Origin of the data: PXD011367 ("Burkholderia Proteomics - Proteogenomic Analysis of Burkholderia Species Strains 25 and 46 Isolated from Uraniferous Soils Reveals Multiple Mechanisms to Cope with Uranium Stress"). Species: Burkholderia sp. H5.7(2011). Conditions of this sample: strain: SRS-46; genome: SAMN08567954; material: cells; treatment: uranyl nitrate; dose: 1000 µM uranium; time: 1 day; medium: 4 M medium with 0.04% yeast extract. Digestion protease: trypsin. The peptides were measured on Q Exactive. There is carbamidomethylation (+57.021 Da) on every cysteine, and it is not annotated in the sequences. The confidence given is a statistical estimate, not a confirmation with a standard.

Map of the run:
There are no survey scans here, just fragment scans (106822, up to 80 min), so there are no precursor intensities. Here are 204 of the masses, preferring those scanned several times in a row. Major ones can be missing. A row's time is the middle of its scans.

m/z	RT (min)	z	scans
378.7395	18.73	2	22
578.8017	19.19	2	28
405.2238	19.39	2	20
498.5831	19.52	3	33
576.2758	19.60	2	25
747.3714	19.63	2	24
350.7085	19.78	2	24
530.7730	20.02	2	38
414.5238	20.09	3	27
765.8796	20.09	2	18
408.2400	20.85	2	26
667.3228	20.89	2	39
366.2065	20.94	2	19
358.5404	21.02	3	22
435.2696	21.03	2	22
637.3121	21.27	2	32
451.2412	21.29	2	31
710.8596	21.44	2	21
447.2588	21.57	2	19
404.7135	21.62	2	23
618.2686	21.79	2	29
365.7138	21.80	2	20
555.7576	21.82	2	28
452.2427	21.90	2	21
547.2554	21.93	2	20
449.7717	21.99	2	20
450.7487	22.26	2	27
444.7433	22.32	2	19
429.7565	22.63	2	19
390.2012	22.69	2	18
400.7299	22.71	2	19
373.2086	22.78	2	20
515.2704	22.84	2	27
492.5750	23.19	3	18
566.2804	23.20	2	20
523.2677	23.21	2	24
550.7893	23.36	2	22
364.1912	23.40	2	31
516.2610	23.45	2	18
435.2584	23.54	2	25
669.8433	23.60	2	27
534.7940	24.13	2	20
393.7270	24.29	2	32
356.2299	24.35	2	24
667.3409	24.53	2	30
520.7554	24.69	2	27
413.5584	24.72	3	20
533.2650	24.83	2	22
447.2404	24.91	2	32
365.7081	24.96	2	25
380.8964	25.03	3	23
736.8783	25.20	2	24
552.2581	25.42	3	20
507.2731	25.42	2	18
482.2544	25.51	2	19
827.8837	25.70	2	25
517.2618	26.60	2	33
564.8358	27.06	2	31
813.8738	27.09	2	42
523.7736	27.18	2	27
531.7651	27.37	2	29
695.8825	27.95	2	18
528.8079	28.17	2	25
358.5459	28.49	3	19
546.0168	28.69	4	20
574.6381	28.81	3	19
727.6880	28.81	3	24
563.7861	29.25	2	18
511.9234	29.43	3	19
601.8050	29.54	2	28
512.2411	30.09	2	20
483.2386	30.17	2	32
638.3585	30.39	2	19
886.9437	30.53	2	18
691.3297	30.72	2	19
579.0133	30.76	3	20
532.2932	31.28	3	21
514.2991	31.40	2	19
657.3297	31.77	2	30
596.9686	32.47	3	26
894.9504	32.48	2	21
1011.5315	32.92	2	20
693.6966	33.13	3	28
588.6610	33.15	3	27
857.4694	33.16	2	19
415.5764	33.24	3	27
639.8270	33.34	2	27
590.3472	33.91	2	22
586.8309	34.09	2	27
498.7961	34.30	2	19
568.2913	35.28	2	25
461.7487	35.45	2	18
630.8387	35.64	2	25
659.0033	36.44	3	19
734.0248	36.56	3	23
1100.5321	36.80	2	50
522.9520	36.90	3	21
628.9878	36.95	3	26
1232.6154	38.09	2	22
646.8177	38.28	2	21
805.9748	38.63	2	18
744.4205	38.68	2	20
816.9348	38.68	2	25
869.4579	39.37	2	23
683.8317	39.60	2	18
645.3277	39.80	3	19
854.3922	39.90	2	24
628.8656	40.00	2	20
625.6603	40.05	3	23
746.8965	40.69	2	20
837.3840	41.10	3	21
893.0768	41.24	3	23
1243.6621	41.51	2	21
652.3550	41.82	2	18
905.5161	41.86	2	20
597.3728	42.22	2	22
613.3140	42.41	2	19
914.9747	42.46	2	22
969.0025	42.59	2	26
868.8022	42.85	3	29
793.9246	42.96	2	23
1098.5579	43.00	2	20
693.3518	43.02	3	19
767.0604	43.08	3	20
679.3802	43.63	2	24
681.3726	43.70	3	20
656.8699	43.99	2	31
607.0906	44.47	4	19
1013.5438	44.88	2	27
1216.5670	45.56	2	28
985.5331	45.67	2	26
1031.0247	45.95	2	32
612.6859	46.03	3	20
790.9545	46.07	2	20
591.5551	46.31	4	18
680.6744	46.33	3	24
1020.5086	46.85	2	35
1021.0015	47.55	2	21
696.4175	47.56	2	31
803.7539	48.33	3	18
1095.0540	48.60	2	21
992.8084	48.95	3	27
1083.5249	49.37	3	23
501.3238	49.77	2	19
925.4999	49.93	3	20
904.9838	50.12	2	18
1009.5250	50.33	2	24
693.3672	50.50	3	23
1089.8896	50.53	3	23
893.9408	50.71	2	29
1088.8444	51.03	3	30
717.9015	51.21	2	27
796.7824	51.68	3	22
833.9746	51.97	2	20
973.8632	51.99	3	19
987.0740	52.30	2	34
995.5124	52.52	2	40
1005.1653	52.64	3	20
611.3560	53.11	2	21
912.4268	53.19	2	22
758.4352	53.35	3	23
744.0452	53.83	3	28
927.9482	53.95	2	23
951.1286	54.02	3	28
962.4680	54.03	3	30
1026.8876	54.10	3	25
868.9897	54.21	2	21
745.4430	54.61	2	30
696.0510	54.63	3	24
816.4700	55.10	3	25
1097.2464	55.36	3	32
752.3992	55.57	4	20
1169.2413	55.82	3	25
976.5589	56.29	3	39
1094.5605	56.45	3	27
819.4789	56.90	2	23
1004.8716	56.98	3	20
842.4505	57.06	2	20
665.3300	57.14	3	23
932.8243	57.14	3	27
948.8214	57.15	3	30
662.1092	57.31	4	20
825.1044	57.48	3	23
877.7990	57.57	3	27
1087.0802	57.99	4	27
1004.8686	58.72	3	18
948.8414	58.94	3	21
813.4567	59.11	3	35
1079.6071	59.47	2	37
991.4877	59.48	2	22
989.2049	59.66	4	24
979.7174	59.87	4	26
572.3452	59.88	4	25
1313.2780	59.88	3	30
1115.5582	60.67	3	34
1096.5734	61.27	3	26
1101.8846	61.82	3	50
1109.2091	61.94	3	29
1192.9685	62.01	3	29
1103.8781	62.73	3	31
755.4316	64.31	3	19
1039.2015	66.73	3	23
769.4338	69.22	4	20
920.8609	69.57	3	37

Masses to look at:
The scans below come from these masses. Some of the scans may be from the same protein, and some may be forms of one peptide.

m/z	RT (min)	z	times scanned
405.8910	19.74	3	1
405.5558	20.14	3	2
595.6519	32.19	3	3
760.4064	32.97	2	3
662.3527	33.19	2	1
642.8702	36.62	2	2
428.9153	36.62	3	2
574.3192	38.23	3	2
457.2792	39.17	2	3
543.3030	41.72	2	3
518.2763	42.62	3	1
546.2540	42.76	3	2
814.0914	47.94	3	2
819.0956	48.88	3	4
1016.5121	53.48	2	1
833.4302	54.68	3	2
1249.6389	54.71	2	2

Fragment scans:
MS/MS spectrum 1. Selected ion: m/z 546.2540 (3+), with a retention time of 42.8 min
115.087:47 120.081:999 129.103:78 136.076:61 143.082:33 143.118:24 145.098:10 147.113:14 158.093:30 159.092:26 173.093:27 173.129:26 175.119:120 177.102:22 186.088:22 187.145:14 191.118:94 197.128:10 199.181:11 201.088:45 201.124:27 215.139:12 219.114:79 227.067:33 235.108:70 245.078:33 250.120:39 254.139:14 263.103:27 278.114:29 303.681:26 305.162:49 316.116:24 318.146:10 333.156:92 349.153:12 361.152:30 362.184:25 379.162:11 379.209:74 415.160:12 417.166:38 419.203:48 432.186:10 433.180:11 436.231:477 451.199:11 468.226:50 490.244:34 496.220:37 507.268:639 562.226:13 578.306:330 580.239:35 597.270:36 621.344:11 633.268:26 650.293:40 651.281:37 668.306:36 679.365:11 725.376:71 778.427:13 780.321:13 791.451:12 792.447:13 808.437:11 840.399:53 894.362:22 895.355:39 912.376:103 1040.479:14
Ranking: {"FANYTAEDFAAGGFR": "secure"}
Protein: 2,3,4,5-tetrahydropyridine-2,6-dicarboxylate N-succinyltransferase (dapD, A0AA88Z4L9, Burkholderia cepacia)
Fragment matches:
| m/z | ion |
|---|---|
| 115.09 | internal AA-CO |
| 120.08 | imm. F |
| 136.08 | imm. Y |
| 143.08 | internal AA |
| 145.10 | internal TA-CO |
| 158.09 | y1-NH3 |
| 173.09 | internal TA |
| 175.12 | y1 |
| 186.09 | internal AN |
| 191.12 | a2 |
| 201.09 | internal AE |
| 219.11 | b2 |
| 227.07 | internal ED-H2O |
| 235.11 | internal DF-CO |
| 245.08 | internal ED |
| 250.12 | internal NY-CO |
| 254.14 | y5++ |
| 263.10 | internal DF |
| 278.11 | internal NY |
| 305.16 | a3 |
| 316.12 | internal AED |
| 333.16 | b3 |
| 349.15 | internal ANY |
| 361.15 | internal NYT-H2O |
| 362.18 | y3-NH3 |
| 379.16 | internal NYT |
| 379.21 | y3 |
| 417.17 | internal TAED |
| 419.20 | y4-NH3 |
| 436.23 | y4 |
| 468.23 | a4 |
| 490.24 | y5-NH3 |
| 496.22 | b4 |
| 507.27 | y5 |
| 578.31 | y6 |
| 580.24 | b5-NH3 |
| 597.27 | b5 |
| 650.29 | b6-H2O |
| 651.28 | b6-NH3 |
| 668.31 | b6 |
| 725.38 | y7 |
| 780.32 | b7-NH3 |
| 840.40 | y8 |
| 894.36 | b8-H2O |
| 895.36 | b8-NH3 |
| 912.38 | b8 |
| 1040.48 | y10 |

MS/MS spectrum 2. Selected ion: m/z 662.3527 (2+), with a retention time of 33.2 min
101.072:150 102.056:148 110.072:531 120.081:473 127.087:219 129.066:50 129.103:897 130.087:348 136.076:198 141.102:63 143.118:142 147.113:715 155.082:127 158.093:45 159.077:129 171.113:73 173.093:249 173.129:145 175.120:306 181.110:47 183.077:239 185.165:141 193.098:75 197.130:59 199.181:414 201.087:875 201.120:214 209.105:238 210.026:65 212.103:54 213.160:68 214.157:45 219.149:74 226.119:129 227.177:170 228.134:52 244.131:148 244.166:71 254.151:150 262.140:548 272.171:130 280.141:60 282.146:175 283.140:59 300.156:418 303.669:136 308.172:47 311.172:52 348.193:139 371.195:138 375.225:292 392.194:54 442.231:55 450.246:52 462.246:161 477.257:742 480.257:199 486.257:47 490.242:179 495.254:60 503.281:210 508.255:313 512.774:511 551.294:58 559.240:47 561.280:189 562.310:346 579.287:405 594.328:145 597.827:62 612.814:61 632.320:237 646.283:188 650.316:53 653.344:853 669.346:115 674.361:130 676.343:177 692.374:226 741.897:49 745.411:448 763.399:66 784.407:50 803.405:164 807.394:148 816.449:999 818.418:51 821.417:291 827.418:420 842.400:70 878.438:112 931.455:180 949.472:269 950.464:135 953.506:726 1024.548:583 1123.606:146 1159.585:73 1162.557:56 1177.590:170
Ranking: {"EAVAHAIEQLDK": "secure"}
Protein: 2,3,4,5-tetrahydropyridine-2,6-dicarboxylate N-succinyltransferase (dapD, A0AA88Z4L9, Burkholderia cepacia)
Fragment matches:
| m/z | ion |
|---|---|
| 101.07 | imm. Q |
| 102.06 | a1 |
| 110.07 | imm. H |
| 129.10 | y1-H2O |
| 130.09 | y1-NH3 |
| 143.12 | internal AV-CO |
| 147.11 | y1 |
| 171.11 | internal AV |
| 173.09 | a2 |
| 181.11 | internal AH-CO |
| 183.08 | b2-H2O |
| 201.09 | b2 |
| 209.11 | internal AH |
| 244.13 | y2-H2O |
| 262.14 | y2 |
| 280.14 | internal AHA |
| 282.15 | b3-H2O |
| 300.16 | b3 |
| 308.17 | internal VAH |
| 371.20 | b4 |
| 375.23 | y3 |
| 442.23 | internal AIEQ |
| 477.26 | y8++ |
| 480.26 | a5 |
| 486.26 | y4-NH3 |
| 490.24 | b5-H2O |
| 503.28 | y4 |
| 508.26 | b5 |
| 512.77 | y9++ |
| 551.29 | a6 |
| 561.28 | b6-H2O |
| 562.31 | y10++ |
| 579.29 | b6 |
| 597.83 | y11++ |
| 632.32 | y5 |
| 653.34 | p-H2O++ |
| 674.36 | b7-H2O |
| 692.37 | b7 |
| 745.41 | y6 |
| 803.41 | b8-H2O |
| 816.45 | y7 |
| 821.42 | b8 |
| 931.46 | b9-H2O |
| 949.47 | b9 |
| 953.51 | y8 |
| 1024.55 | y9 |
| 1123.61 | y10 |
| 1159.59 | b11-H2O |
| 1177.59 | b11 |

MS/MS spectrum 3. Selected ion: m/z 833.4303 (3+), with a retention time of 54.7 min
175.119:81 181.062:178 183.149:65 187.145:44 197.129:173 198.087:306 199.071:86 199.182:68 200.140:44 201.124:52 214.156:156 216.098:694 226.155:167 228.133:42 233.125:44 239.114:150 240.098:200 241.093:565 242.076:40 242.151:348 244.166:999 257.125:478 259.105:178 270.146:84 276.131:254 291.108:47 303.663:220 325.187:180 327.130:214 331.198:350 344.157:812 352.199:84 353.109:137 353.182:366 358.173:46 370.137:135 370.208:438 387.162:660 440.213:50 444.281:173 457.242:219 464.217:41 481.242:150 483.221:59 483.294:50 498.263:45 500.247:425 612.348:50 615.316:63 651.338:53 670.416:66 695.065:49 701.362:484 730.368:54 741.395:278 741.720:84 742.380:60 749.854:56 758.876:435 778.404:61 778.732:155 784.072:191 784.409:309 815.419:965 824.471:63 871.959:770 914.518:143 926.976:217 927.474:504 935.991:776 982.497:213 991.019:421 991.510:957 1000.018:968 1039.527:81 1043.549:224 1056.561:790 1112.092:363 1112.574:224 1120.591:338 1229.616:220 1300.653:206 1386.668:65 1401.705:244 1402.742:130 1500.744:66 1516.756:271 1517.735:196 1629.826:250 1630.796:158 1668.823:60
Ranking: {"(+43.01)-SQQLQQIIDTAWENRAELSPK": "favoured"}
Protein: 2,3,4,5-tetrahydropyridine-2,6-dicarboxylate N-succinyltransferase (dapD, A0AA88Z4L9, Burkholderia cepacia), if the peptide is right
Fragment matches:
| m/z | ion |
|---|---|
| 201.12 | internal LS |
| 214.16 | internal QL-CO |
| 226.16 | y2-H2O |
| 241.09 | b2-H2O |
| 242.08 | b2-NH3 |
| 242.15 | internal QL |
| 244.17 | y2 |
| 257.13 | internal QQ |
| 259.11 | b2 |
| 331.20 | y3 |
| 370.14 | b3-NH3 |
| 370.21 | internal QQL |
| 387.16 | b3 |
| 444.28 | y4 |
| 483.22 | b4-NH3 |
| 483.29 | internal LQQI |
| 500.25 | b4 |
| 615.32 | y10++ |
| 701.36 | y12++ |
| 758.88 | y13++ |
| 815.42 | y14++ |
| 871.96 | y15++ |
| 914.52 | y8 |
| 926.98 | y16-H2O++ |
| 927.47 | y16-NH3++ |
| 935.99 | y16++ |
| 991.02 | y17-H2O++ |
| 991.51 | y17-NH3++ |
| 1000.02 | y17++ |
| 1043.55 | y9 |
| 1056.56 | y18++ |
| 1120.59 | y19++ |
| 1229.62 | y10 |
| 1300.65 | y11 |
| 1401.71 | y12 |
| 1516.76 | y13 |
| 1629.83 | y14 |

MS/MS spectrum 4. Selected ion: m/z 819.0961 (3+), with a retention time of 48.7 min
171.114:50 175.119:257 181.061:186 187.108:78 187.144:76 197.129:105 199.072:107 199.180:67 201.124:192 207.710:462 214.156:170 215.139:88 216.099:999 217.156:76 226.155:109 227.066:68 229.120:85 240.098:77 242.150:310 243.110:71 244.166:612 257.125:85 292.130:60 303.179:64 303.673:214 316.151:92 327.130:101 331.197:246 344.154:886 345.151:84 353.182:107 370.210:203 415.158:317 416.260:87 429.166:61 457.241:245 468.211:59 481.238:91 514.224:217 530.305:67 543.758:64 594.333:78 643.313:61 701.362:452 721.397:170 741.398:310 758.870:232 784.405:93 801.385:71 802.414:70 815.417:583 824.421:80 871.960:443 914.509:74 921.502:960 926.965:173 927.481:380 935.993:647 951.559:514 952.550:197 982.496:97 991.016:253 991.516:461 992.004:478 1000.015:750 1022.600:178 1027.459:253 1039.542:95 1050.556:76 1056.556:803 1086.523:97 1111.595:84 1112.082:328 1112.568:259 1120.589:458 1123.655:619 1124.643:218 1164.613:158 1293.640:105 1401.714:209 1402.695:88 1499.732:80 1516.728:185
Ranking: {"SQQLQQIIDTAWENRAELSPK": "secure"}
Protein: 2,3,4,5-tetrahydropyridine-2,6-dicarboxylate N-succinyltransferase (dapD, A0AA88Z4L9, Burkholderia cepacia)
Fragment matches:
| m/z | ion |
|---|---|
| 199.07 | b2-NH3 |
| 201.12 | internal LS |
| 214.16 | internal QL-CO |
| 216.10 | b2 |
| 226.16 | y2-H2O |
| 229.12 | internal ID |
| 242.15 | internal QL |
| 244.17 | y2 |
| 257.13 | internal QQ |
| 327.13 | b3-NH3 |
| 331.20 | y3 |
| 344.15 | b3 |
| 370.21 | internal QQL |
| 457.24 | b4 |
| 701.36 | y12++ |
| 758.87 | y13++ |
| 815.42 | y14++ |
| 871.96 | y15++ |
| 914.51 | y8 |
| 921.50 | b8-H2O |
| 927.48 | y16-NH3++ |
| 935.99 | y16++ |
| 991.02 | y17-H2O++ |
| 991.52 | y17-NH3++ |
| 1000.02 | y17++ |
| 1056.56 | y18++ |
| 1111.60 | y19-H2O++ |
| 1112.08 | y19-NH3++ |
| 1120.59 | y19++ |
| 1401.71 | y12 |
| 1499.73 | y13-NH3 |
| 1516.73 | y13 |

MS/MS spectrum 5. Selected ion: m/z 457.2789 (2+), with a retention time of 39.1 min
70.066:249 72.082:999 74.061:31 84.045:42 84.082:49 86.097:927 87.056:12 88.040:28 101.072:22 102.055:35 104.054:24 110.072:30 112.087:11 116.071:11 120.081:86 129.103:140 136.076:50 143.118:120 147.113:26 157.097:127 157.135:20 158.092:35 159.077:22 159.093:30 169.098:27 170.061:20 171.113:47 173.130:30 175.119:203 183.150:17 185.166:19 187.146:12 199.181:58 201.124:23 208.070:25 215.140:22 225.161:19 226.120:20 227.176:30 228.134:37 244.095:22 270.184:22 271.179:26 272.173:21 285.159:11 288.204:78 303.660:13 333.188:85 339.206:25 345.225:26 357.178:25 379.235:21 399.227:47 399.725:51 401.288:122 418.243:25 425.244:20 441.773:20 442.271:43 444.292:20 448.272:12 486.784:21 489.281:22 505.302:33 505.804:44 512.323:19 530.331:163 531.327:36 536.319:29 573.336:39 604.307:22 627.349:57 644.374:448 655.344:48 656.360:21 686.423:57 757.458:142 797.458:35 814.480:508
Ranking: {"VGLNELLR": "secure"}
Protein: 2,3,4,5-tetrahydropyridine-2,6-dicarboxylate N-succinyltransferase (dapD, A0AA88Z4L9, Burkholderia cepacia)
Fragment matches:
| m/z | ion |
|---|---|
| 72.08 | imm. V |
| 84.05 | imm. E-H2O |
| 86.10 | imm. L/I |
| 87.06 | imm. N |
| 102.06 | imm. E |
| 112.09 | imm. R-NH3 |
| 129.10 | a2 |
| 143.12 | internal GL-CO |
| 157.10 | b2 |
| 158.09 | y1-NH3 |
| 171.11 | internal GL |
| 175.12 | y1 |
| 199.18 | internal LL-CO |
| 227.18 | internal LL |
| 228.13 | internal LN |
| 244.10 | internal NE |
| 270.18 | b3 |
| 271.18 | y2-NH3 |
| 285.16 | internal GLN |
| 288.20 | y2 |
| 357.18 | internal LNE |
| 379.24 | y6++ |
| 399.23 | y7-NH3++ |
| 401.29 | y3 |
| 448.27 | p-H2O++ |
| 512.32 | y4-H2O |
| 530.33 | y4 |
| 627.35 | y5-NH3 |
| 644.37 | y5 |
| 757.46 | y6 |
| 797.46 | y7-NH3 |
| 814.48 | y7 |

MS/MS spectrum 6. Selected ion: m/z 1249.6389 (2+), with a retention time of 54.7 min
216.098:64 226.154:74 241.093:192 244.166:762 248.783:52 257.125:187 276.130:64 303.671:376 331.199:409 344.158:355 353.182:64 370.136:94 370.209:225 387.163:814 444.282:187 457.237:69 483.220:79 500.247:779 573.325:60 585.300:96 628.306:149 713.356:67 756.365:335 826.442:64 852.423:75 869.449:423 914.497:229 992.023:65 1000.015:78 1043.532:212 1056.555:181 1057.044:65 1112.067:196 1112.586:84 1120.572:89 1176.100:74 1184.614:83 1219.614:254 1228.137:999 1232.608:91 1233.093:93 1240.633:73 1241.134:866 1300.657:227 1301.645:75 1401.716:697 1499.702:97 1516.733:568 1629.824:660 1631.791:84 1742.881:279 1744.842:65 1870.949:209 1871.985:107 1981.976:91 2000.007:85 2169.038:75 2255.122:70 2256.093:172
Against scan 4, the neutral mass is about 43.00 Da heavier. Recurring here: scan 4's y2, y3, y8, y12, y13, y17++, y18++ and y19++. Moved by the same mass: that scan's b4 to 500.25.
Ranking: {"(+43.01)-SQQLQQIIDTAWENRAELSPK": "probable"}
Protein: 2,3,4,5-tetrahydropyridine-2,6-dicarboxylate N-succinyltransferase (dapD, A0AA88Z4L9, Burkholderia cepacia)
Fragment matches:
| m/z | ion |
|---|---|
| 226.15 | y2-H2O |
| 241.09 | b2-H2O |
| 244.17 | y2 |
| 257.13 | internal QQ |
| 331.20 | y3 |
| 370.14 | b3-NH3 |
| 370.21 | internal QQL |
| 387.16 | b3 |
| 444.28 | y4 |
| 483.22 | b4-NH3 |
| 500.25 | b4 |
| 573.33 | y5 |
| 628.31 | b5 |
| 756.37 | b6 |
| 852.42 | b7-NH3 |
| 869.45 | b7 |
| 914.50 | y8 |
| 1000.02 | y17++ |
| 1043.53 | y9 |
| 1056.56 | y18++ |
| 1112.07 | y19-NH3++ |
| 1120.57 | y19++ |
| 1176.10 | y20-NH3++ |
| 1184.61 | y20++ |
| 1240.63 | p-H2O++ |
| 1241.13 | p-NH3++ |
| 1300.66 | y11 |
| 1401.72 | y12 |
| 1499.70 | y13-NH3 |
| 1516.73 | y13 |
| 1629.82 | y14 |
| 1742.88 | y15 |
| 1870.95 | y16 |
| 1981.98 | y17-NH3 |
| 2255.12 | b19 |

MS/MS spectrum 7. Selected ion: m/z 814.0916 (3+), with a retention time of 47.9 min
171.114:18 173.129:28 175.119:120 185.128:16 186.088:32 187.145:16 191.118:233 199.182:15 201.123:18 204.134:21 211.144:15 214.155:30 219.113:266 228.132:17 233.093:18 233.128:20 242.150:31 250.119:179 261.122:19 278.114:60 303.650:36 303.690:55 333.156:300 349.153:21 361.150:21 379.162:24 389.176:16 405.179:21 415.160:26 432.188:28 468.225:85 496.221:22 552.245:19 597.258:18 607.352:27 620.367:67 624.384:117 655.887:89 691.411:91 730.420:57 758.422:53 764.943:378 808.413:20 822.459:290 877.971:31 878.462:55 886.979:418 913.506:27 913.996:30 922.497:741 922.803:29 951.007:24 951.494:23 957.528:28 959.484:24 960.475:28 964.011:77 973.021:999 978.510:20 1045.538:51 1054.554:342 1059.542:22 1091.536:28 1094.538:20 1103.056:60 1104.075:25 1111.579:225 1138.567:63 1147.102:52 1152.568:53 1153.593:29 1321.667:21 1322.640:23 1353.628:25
Compared with scan 1, the neutral mass is about 803.51 Da heavier. Recurring here: that scan's b2, b3, b4 and y1. Shifted by that mass, divided by the ion's charge: that scan's y5++ to 655.89 (y13++ here).
Ranking: {"FANYTAEDFAAGGFRVVPPAIAR": "secure"}
Protein: 2,3,4,5-tetrahydropyridine-2,6-dicarboxylate N-succinyltransferase (dapD, A0AA88Z4L9, Burkholderia cepacia)
Fragment matches:
| m/z | ion |
|---|---|
| 175.12 | y1 |
| 185.13 | internal AI |
| 186.09 | internal AN |
| 191.12 | a2 |
| 219.11 | b2 |
| 250.12 | internal NY-CO |
| 278.11 | internal NY |
| 333.16 | b3 |
| 349.15 | internal ANY |
| 361.15 | internal NYT-H2O |
| 379.16 | internal NYT |
| 405.18 | internal DFAA |
| 468.23 | a4 |
| 496.22 | b4 |
| 607.35 | y6-NH3 |
| 620.37 | y12++ |
| 624.38 | y6 |
| 655.89 | y13++ |
| 691.41 | y14++ |
| 764.94 | y15++ |
| 808.41 | p-NH3+++ |
| 822.46 | y16++ |
| 877.97 | y17-H2O++ |
| 878.46 | y17-NH3++ |
| 886.98 | y17++ |
| 922.50 | y18++ |
| 964.01 | y19-H2O++ |
| 973.02 | y19++ |
| 1045.54 | y20-H2O++ |
| 1054.55 | y20++ |
| 1103.06 | y21-NH3++ |
| 1111.58 | y21++ |
| 1147.10 | y22++ |

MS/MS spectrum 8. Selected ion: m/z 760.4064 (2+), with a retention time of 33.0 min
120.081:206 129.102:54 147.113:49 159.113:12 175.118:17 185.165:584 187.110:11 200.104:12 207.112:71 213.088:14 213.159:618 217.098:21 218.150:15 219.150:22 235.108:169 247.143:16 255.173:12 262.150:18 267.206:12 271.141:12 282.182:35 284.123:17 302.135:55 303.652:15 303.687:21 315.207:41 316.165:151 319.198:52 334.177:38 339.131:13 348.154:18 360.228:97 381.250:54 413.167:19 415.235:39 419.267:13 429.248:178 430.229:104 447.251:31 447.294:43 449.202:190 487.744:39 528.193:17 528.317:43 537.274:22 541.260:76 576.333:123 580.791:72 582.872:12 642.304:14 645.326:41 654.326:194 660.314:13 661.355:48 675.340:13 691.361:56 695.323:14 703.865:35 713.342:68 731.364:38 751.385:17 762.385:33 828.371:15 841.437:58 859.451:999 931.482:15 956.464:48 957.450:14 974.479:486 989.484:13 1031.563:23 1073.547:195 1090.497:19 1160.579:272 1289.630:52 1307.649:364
Ranking: unassigned

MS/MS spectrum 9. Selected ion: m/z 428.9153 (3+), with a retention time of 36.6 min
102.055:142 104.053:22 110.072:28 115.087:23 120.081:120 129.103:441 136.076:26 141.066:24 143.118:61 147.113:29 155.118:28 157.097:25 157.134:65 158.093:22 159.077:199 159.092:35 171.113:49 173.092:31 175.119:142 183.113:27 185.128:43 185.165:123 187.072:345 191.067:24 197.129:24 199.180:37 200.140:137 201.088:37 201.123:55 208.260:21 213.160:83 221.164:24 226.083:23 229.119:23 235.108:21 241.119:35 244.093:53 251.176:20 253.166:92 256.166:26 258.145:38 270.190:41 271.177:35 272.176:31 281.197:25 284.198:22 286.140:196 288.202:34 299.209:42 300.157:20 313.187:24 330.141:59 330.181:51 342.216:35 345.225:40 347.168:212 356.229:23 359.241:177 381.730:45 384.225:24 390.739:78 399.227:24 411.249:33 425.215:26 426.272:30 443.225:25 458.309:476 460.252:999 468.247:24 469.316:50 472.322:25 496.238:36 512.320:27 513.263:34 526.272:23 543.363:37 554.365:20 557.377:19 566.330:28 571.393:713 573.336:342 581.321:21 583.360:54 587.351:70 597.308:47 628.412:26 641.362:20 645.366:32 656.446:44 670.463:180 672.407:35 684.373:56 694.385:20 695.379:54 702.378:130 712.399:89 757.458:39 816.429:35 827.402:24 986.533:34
Ranking: {"AKVGLNELLRGD": "secure"}
Protein: 2,3,4,5-tetrahydropyridine-2,6-dicarboxylate N-succinyltransferase (dapD, A0AA88Z4L9, Burkholderia cepacia)
Fragment matches:
| m/z | ion |
|---|---|
| 102.06 | imm. E |
| 183.11 | b2-NH3 |
| 191.07 | y2 |
| 200.14 | b2 |
| 281.20 | b3-H2O |
| 299.21 | b3 |
| 330.14 | y3-NH3 |
| 347.17 | y3 |
| 356.23 | b4 |
| 384.23 | internal VGLN |
| 443.23 | y4-NH3 |
| 460.25 | y4 |
| 469.32 | b5 |
| 512.32 | internal ELLR |
| 566.33 | b6-NH3 |
| 573.34 | y5 |
| 583.36 | b6 |
| 684.37 | y6-H2O |
| 694.39 | b7-H2O |
| 695.38 | b7-NH3 |
| 702.38 | y6 |
| 712.40 | b7 |
| 816.43 | y7 |
| 986.53 | y9 |

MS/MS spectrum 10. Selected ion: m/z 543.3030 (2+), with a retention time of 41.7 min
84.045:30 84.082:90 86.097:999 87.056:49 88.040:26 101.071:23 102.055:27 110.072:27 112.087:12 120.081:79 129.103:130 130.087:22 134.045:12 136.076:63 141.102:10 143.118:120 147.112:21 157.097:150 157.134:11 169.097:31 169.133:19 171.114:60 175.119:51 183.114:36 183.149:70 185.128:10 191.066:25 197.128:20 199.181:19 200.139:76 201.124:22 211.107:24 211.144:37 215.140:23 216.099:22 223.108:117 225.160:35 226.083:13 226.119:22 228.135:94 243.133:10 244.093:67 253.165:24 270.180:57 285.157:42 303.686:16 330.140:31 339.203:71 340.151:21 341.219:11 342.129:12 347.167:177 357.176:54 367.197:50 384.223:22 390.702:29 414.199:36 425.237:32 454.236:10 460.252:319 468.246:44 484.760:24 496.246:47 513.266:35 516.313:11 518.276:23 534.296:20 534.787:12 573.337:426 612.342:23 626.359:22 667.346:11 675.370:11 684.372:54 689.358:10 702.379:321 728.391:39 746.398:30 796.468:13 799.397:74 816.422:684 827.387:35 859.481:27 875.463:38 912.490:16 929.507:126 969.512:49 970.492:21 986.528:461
Against scan 5, this peptide measures about 172.05 Da heavier. The peaks in common include scan 5's b2 and b3. Shifted by that mass: scan 5's y1 to 347.17 (y3 here), y2 to 460.25 (y4 here), y3 to 573.34 (y5 here), y4 to 702.38 (y6 here), y5 to 816.42 (y7 here).
Ranking: {"VGLNELLRGD": "secure"}
Protein: 2,3,4,5-tetrahydropyridine-2,6-dicarboxylate N-succinyltransferase (dapD, A0AA88Z4L9, Burkholderia cepacia)
Fragment matches:
| m/z | ion |
|---|---|
| 84.05 | imm. E-H2O |
| 86.10 | imm. L/I |
| 87.06 | imm. N |
| 88.04 | imm. D |
| 102.06 | imm. E |
| 112.09 | imm. R-NH3 |
| 129.10 | a2 |
| 134.05 | y1 |
| 143.12 | internal GL-CO |
| 157.10 | b2 |
| 171.11 | internal GL |
| 191.07 | y2 |
| 200.14 | internal LN-CO |
| 215.14 | internal EL-CO |
| 216.10 | internal NE-CO |
| 226.08 | internal NE-H2O |
| 228.14 | internal LN |
| 243.13 | internal EL |
| 244.09 | internal NE |
| 270.18 | b3 |
| 285.16 | internal GLN |
| 330.14 | y3-NH3 |
| 347.17 | y3 |
| 357.18 | internal LNE |
| 367.20 | b4-NH3 |
| 384.22 | b4 |
| 414.20 | internal GLNE |
| 460.25 | y4 |
| 484.76 | y9-H2O++ |
| 496.25 | b5-NH3 |
| 513.27 | b5 |
| 534.30 | p-H2O++ |
| 534.79 | p-NH3++ |
| 573.34 | y5 |
| 684.37 | y6-H2O |
| 702.38 | y6 |
| 799.40 | y7-NH3 |
| 816.42 | y7 |
| 929.51 | y8 |
| 986.53 | y9 |

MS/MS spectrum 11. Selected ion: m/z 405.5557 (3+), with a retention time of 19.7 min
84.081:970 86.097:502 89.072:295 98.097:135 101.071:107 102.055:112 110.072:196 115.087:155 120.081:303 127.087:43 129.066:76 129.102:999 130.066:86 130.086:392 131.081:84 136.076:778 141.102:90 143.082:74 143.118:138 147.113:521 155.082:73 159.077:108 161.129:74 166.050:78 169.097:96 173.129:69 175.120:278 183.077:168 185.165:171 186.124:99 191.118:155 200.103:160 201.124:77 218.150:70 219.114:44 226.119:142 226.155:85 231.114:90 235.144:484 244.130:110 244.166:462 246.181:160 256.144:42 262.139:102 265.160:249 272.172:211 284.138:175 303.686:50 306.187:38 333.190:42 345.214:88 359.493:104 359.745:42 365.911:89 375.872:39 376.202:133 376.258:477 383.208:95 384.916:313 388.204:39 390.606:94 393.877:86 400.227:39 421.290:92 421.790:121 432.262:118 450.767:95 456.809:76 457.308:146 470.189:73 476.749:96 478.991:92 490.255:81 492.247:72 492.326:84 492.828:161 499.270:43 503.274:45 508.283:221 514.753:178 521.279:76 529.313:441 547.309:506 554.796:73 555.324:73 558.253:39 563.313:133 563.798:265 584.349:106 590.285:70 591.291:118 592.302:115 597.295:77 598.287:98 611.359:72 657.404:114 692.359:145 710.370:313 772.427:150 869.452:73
Ranking: {"AQDKDKPWVK": "secure"}
Protein: Lipoprotein (C5615_14700, A0A2S8ITE7, Burkholderia cepacia)
Fragment matches:
| m/z | ion |
|---|---|
| 84.08 | imm. K-NH3 |
| 101.07 | imm. Q |
| 129.10 | y1-H2O |
| 130.09 | y1-NH3 |
| 147.11 | y1 |
| 183.08 | b2-NH3 |
| 200.10 | b2 |
| 246.18 | y2 |
| 265.16 | y4++ |
| 432.26 | y3 |
| 450.77 | y7++ |
| 499.27 | y8-H2O++ |
| 508.28 | y8++ |
| 529.31 | y4 |
| 558.25 | b5 |
| 563.31 | y9-H2O++ |
| 563.80 | y9-NH3++ |
| 657.40 | y5 |
| 772.43 | y6 |

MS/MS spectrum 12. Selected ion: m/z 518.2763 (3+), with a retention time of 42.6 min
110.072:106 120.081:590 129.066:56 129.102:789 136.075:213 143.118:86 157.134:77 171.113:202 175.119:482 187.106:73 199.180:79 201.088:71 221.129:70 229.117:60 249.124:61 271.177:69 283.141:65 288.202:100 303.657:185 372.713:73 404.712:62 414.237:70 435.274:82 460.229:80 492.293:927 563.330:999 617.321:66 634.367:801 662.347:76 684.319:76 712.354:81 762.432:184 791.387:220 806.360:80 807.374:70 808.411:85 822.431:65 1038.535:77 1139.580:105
Ranking: {"LGDKTFEQAAGFLR": "secure"}
Protein: RNA-binding transcriptional accessory protein (WK67_12615, A0AAU8UBI9, Burkholderia ubonensis)
Fragment matches:
| m/z | ion |
|---|---|
| 120.08 | imm. F |
| 129.07 | internal AG |
| 143.12 | a2 |
| 171.11 | b2 |
| 175.12 | y1 |
| 221.13 | internal TF-CO |
| 249.12 | internal TF |
| 271.18 | y2-NH3 |
| 288.20 | y2 |
| 414.24 | b4 |
| 435.27 | y3 |
| 460.23 | b8++ |
| 492.29 | y4 |
| 563.33 | y5 |
| 634.37 | y6 |
| 662.35 | b6 |
| 762.43 | y7 |
| 791.39 | b7 |
| 1038.54 | y9 |
| 1139.58 | y10 |

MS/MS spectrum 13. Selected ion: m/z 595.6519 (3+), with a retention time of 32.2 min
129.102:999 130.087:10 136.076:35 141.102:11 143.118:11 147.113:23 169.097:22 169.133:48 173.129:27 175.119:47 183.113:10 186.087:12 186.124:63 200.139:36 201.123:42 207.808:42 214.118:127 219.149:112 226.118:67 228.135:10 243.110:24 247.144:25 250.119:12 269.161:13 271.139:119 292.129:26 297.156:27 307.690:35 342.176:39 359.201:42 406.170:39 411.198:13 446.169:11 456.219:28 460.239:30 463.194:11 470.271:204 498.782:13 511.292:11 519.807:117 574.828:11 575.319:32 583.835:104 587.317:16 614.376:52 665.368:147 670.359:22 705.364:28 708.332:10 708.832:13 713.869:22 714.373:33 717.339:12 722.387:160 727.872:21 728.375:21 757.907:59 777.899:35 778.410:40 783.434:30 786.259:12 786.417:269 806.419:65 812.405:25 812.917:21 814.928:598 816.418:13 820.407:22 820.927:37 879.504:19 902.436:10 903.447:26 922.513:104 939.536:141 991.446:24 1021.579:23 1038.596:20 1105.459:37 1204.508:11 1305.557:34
Ranking: unassigned

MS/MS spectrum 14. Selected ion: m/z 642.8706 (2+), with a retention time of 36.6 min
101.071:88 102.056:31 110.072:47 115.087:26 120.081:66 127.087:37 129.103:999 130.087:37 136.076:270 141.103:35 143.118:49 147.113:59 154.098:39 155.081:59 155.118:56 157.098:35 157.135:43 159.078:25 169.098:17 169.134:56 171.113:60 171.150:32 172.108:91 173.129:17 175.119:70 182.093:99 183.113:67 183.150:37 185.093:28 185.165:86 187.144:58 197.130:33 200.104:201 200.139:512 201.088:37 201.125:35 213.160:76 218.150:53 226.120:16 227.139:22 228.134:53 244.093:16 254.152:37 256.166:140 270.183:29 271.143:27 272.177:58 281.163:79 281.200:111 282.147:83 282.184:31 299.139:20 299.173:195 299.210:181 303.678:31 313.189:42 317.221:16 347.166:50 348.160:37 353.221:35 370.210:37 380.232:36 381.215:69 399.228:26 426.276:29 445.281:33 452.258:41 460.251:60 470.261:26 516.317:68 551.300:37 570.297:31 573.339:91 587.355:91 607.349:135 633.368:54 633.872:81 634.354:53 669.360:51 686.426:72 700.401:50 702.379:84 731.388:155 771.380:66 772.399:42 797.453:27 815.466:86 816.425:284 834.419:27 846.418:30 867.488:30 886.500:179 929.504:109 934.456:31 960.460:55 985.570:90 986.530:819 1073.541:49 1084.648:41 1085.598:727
The same neutral mass as scan 9, at another charge and at about the same time. Shared peaks include scan 9's b2, b3, y3, y4, y5, y6, y7 and y9.
Ranking: {"AKVGLNELLRGD": "secure"}
Protein: 2,3,4,5-tetrahydropyridine-2,6-dicarboxylate N-succinyltransferase (dapD, A0AA88Z4L9, Burkholderia cepacia)
Fragment matches:
| m/z | ion |
|---|---|
| 102.06 | imm. E |
| 183.11 | b2-NH3 |
| 200.14 | b2 |
| 270.18 | internal VGL |
| 281.20 | b3-H2O |
| 282.18 | b3-NH3 |
| 299.21 | b3 |
| 347.17 | y3 |
| 460.25 | y4 |
| 470.26 | internal LNEL |
| 573.34 | y5 |
| 607.35 | y11++ |
| 633.87 | p-H2O++ |
| 634.35 | p-NH3++ |
| 702.38 | y6 |
| 816.43 | y7 |
| 929.50 | y8 |
| 986.53 | y9 |
| 1085.60 | y10 |
Another precursor seems to contribute: QAVVAEVAAQVAK, 2+, precursor 642.37. Ions: y1 147.11, b2 200.10, y2 218.15, b3 299.17, y3 317.22, y4 445.28, y5 516.32, y6 587.36, y8 815.47, y9 886.50, y10 985.57

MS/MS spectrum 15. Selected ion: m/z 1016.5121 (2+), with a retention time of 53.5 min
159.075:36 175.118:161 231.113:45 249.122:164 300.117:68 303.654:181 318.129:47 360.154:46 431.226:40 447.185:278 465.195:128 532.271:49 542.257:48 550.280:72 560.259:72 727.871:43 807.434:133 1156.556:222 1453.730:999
Ranking: no reliable match

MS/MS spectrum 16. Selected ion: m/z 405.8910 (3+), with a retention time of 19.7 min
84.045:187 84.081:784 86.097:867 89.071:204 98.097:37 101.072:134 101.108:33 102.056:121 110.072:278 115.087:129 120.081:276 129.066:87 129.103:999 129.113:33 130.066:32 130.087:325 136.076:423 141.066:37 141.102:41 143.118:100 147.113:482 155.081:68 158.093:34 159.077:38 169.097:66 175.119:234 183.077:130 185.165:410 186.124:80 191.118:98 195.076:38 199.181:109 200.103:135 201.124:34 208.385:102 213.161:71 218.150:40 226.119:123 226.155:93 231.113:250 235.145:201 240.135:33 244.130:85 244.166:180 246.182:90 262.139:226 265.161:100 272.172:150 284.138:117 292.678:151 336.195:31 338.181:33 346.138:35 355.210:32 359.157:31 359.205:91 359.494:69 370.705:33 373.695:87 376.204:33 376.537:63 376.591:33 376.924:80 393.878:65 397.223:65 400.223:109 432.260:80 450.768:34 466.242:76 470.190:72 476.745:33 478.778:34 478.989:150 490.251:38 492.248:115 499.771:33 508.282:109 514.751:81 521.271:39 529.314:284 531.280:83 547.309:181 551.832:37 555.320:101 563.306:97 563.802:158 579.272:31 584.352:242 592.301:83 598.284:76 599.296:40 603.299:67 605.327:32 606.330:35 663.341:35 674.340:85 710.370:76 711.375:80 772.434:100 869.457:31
Ranking: {"AQDKDKPWVK at M+1": "secure"}
Protein: Lipoprotein (C5615_14700, A0A2S8ITE7, Burkholderia cepacia)
Fragment matches:
| m/z | ion |
|---|---|
| 84.05 | imm. Q-NH3 |
| 84.08 | imm. K-NH3 |
| 101.07 | imm. Q |
| 101.11 | imm. K |
| 129.10 | y1-H2O |
| 130.09 | y1-NH3 |
| 147.11 | y1 |
| 183.08 | b2-NH3 |
| 200.10 | b2 |
| 246.18 | y2 |
| 265.16 | y4++ |
| 432.26 | y3 |
| 450.77 | y7++ |
| 499.77 | y8-NH3++ |
| 508.28 | y8++ |
| 529.31 | y4 |
| 563.31 | y9-H2O++ |
| 563.80 | y9-NH3++ |
| 772.43 | y6 |

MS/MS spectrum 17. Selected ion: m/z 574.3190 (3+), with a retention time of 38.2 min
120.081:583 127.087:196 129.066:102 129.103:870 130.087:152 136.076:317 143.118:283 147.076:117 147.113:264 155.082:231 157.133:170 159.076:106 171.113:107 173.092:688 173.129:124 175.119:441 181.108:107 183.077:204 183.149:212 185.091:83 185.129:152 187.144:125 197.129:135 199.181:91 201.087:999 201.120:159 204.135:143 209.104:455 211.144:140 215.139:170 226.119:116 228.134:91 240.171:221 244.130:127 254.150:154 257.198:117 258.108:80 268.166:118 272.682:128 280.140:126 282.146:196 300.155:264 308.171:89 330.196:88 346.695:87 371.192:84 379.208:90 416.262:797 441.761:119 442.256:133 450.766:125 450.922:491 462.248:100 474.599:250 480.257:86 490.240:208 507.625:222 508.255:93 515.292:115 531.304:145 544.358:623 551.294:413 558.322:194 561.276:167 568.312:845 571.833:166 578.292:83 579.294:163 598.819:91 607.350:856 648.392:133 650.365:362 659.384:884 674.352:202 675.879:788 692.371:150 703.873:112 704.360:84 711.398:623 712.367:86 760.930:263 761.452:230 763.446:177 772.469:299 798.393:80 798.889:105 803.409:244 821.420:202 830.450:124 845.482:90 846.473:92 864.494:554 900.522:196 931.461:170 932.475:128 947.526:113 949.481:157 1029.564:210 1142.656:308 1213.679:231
Against scan 2, this peptide measures about 397.24 Da heavier. The peaks in common include scan 2's b2, b3, b4, b5, b6, b7, b8 and b9. Shifted by that mass: that scan's y1 to 544.36 (y5 here), y2 to 659.38 (y6 here), y3 to 772.47 (y7 here), y4 to 900.52 (y8 here), y5 to 1029.56 (y9 here).
Ranking: {"EAVAHAIEQLDKGALR": "secure"}
Protein: 2,3,4,5-tetrahydropyridine-2,6-dicarboxylate N-succinyltransferase (dapD, A0AA88Z4L9, Burkholderia cepacia)
Fragment matches:
| m/z | ion |
|---|---|
| 129.07 | internal GA |
| 143.12 | internal AV-CO |
| 157.13 | internal AI-CO |
| 171.11 | internal AV |
| 173.09 | a2 |
| 175.12 | y1 |
| 181.11 | internal AH-CO |
| 183.08 | b2-H2O |
| 185.13 | internal AI |
| 201.09 | b2 |
| 209.10 | internal AH |
| 244.13 | internal DK |
| 258.11 | internal EQ |
| 272.68 | y5++ |
| 280.14 | internal AHA |
| 282.15 | b3-H2O |
| 300.16 | b3 |
| 308.17 | internal VAH |
| 330.20 | y6++ |
| 346.70 | b7++ |
| 371.19 | b4 |
| 379.21 | internal AVAH |
| 416.26 | y4 |
| 441.76 | y8-H2O++ |
| 442.26 | y8-NH3++ |
| 450.77 | y8++ |
| 474.60 | y13+++ |
| 480.26 | a5 |
| 490.24 | b5-H2O |
| 507.63 | y14+++ |
| 508.26 | b5 |
| 515.29 | y9++ |
| 531.30 | y15+++ |
| 544.36 | y5 |
| 551.29 | a6 |
| 561.28 | b6-H2O |
| 568.31 | p-H2O+++ |
| 571.83 | y10++ |
| 579.29 | b6 |
| 607.35 | y11++ |
| 659.38 | y6 |
| 675.88 | y12++ |
| 692.37 | b7 |
| 711.40 | y13++ |
| 760.93 | y14++ |
| 772.47 | y7 |
| 803.41 | b8-H2O |
| 821.42 | b8 |
| 900.52 | y8 |
| 931.46 | b9-H2O |
| 949.48 | b9 |
| 1029.56 | y9 |
| 1142.66 | y10 |
| 1213.68 | y11 |

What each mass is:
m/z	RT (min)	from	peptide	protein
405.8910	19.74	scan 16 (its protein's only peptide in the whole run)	AQDKDKPWVK at M+1	Lipoprotein (A0A2S8ITE7) (rests on one peptide)
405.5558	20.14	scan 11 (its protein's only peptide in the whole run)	AQDKDKPWVK	Lipoprotein (A0A2S8ITE7) (rests on one peptide)
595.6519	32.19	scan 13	unlabelled	-
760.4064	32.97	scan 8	unlabelled	-
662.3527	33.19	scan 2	EAVAHAIEQLDK	dapD
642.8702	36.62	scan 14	AKVGLNELLRGD	dapD
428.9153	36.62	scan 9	AKVGLNELLRGD	dapD
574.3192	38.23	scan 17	EAVAHAIEQLDKGALR	dapD
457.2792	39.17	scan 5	VGLNELLR	dapD
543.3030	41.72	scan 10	VGLNELLRGD	dapD
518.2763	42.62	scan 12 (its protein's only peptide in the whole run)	LGDKTFEQAAGFLR	RNA-binding transcriptional accessory protein (A0AAU8UBI9) (rests on one peptide)
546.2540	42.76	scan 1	FANYTAEDFAAGGFR	dapD
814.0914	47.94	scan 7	FANYTAEDFAAGGFRVVPPAIAR	dapD
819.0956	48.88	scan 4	SQQLQQIIDTAWENRAELSPK	dapD
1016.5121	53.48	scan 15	unlabelled	-
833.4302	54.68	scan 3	(+43.01)-SQQLQQIIDTAWENRAELSPK (uncertain)	dapD, if the peptide is right
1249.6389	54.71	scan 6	(+43.01)-SQQLQQIIDTAWENRAELSPK	dapD

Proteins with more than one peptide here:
- Scans 1, 2, 4, 5, 6, 7, 9, 10, 14 and 17: 8 peptides of 2,3,4,5-tetrahydropyridine-2,6-dicarboxylate N-succinyltransferase (dapD, A0AA88Z4L9, Burkholderia cepacia). These scans cover residues 2-22, 30-45, 92-114 and 264-275 of its 275 residues. Scan 3 may belong here too.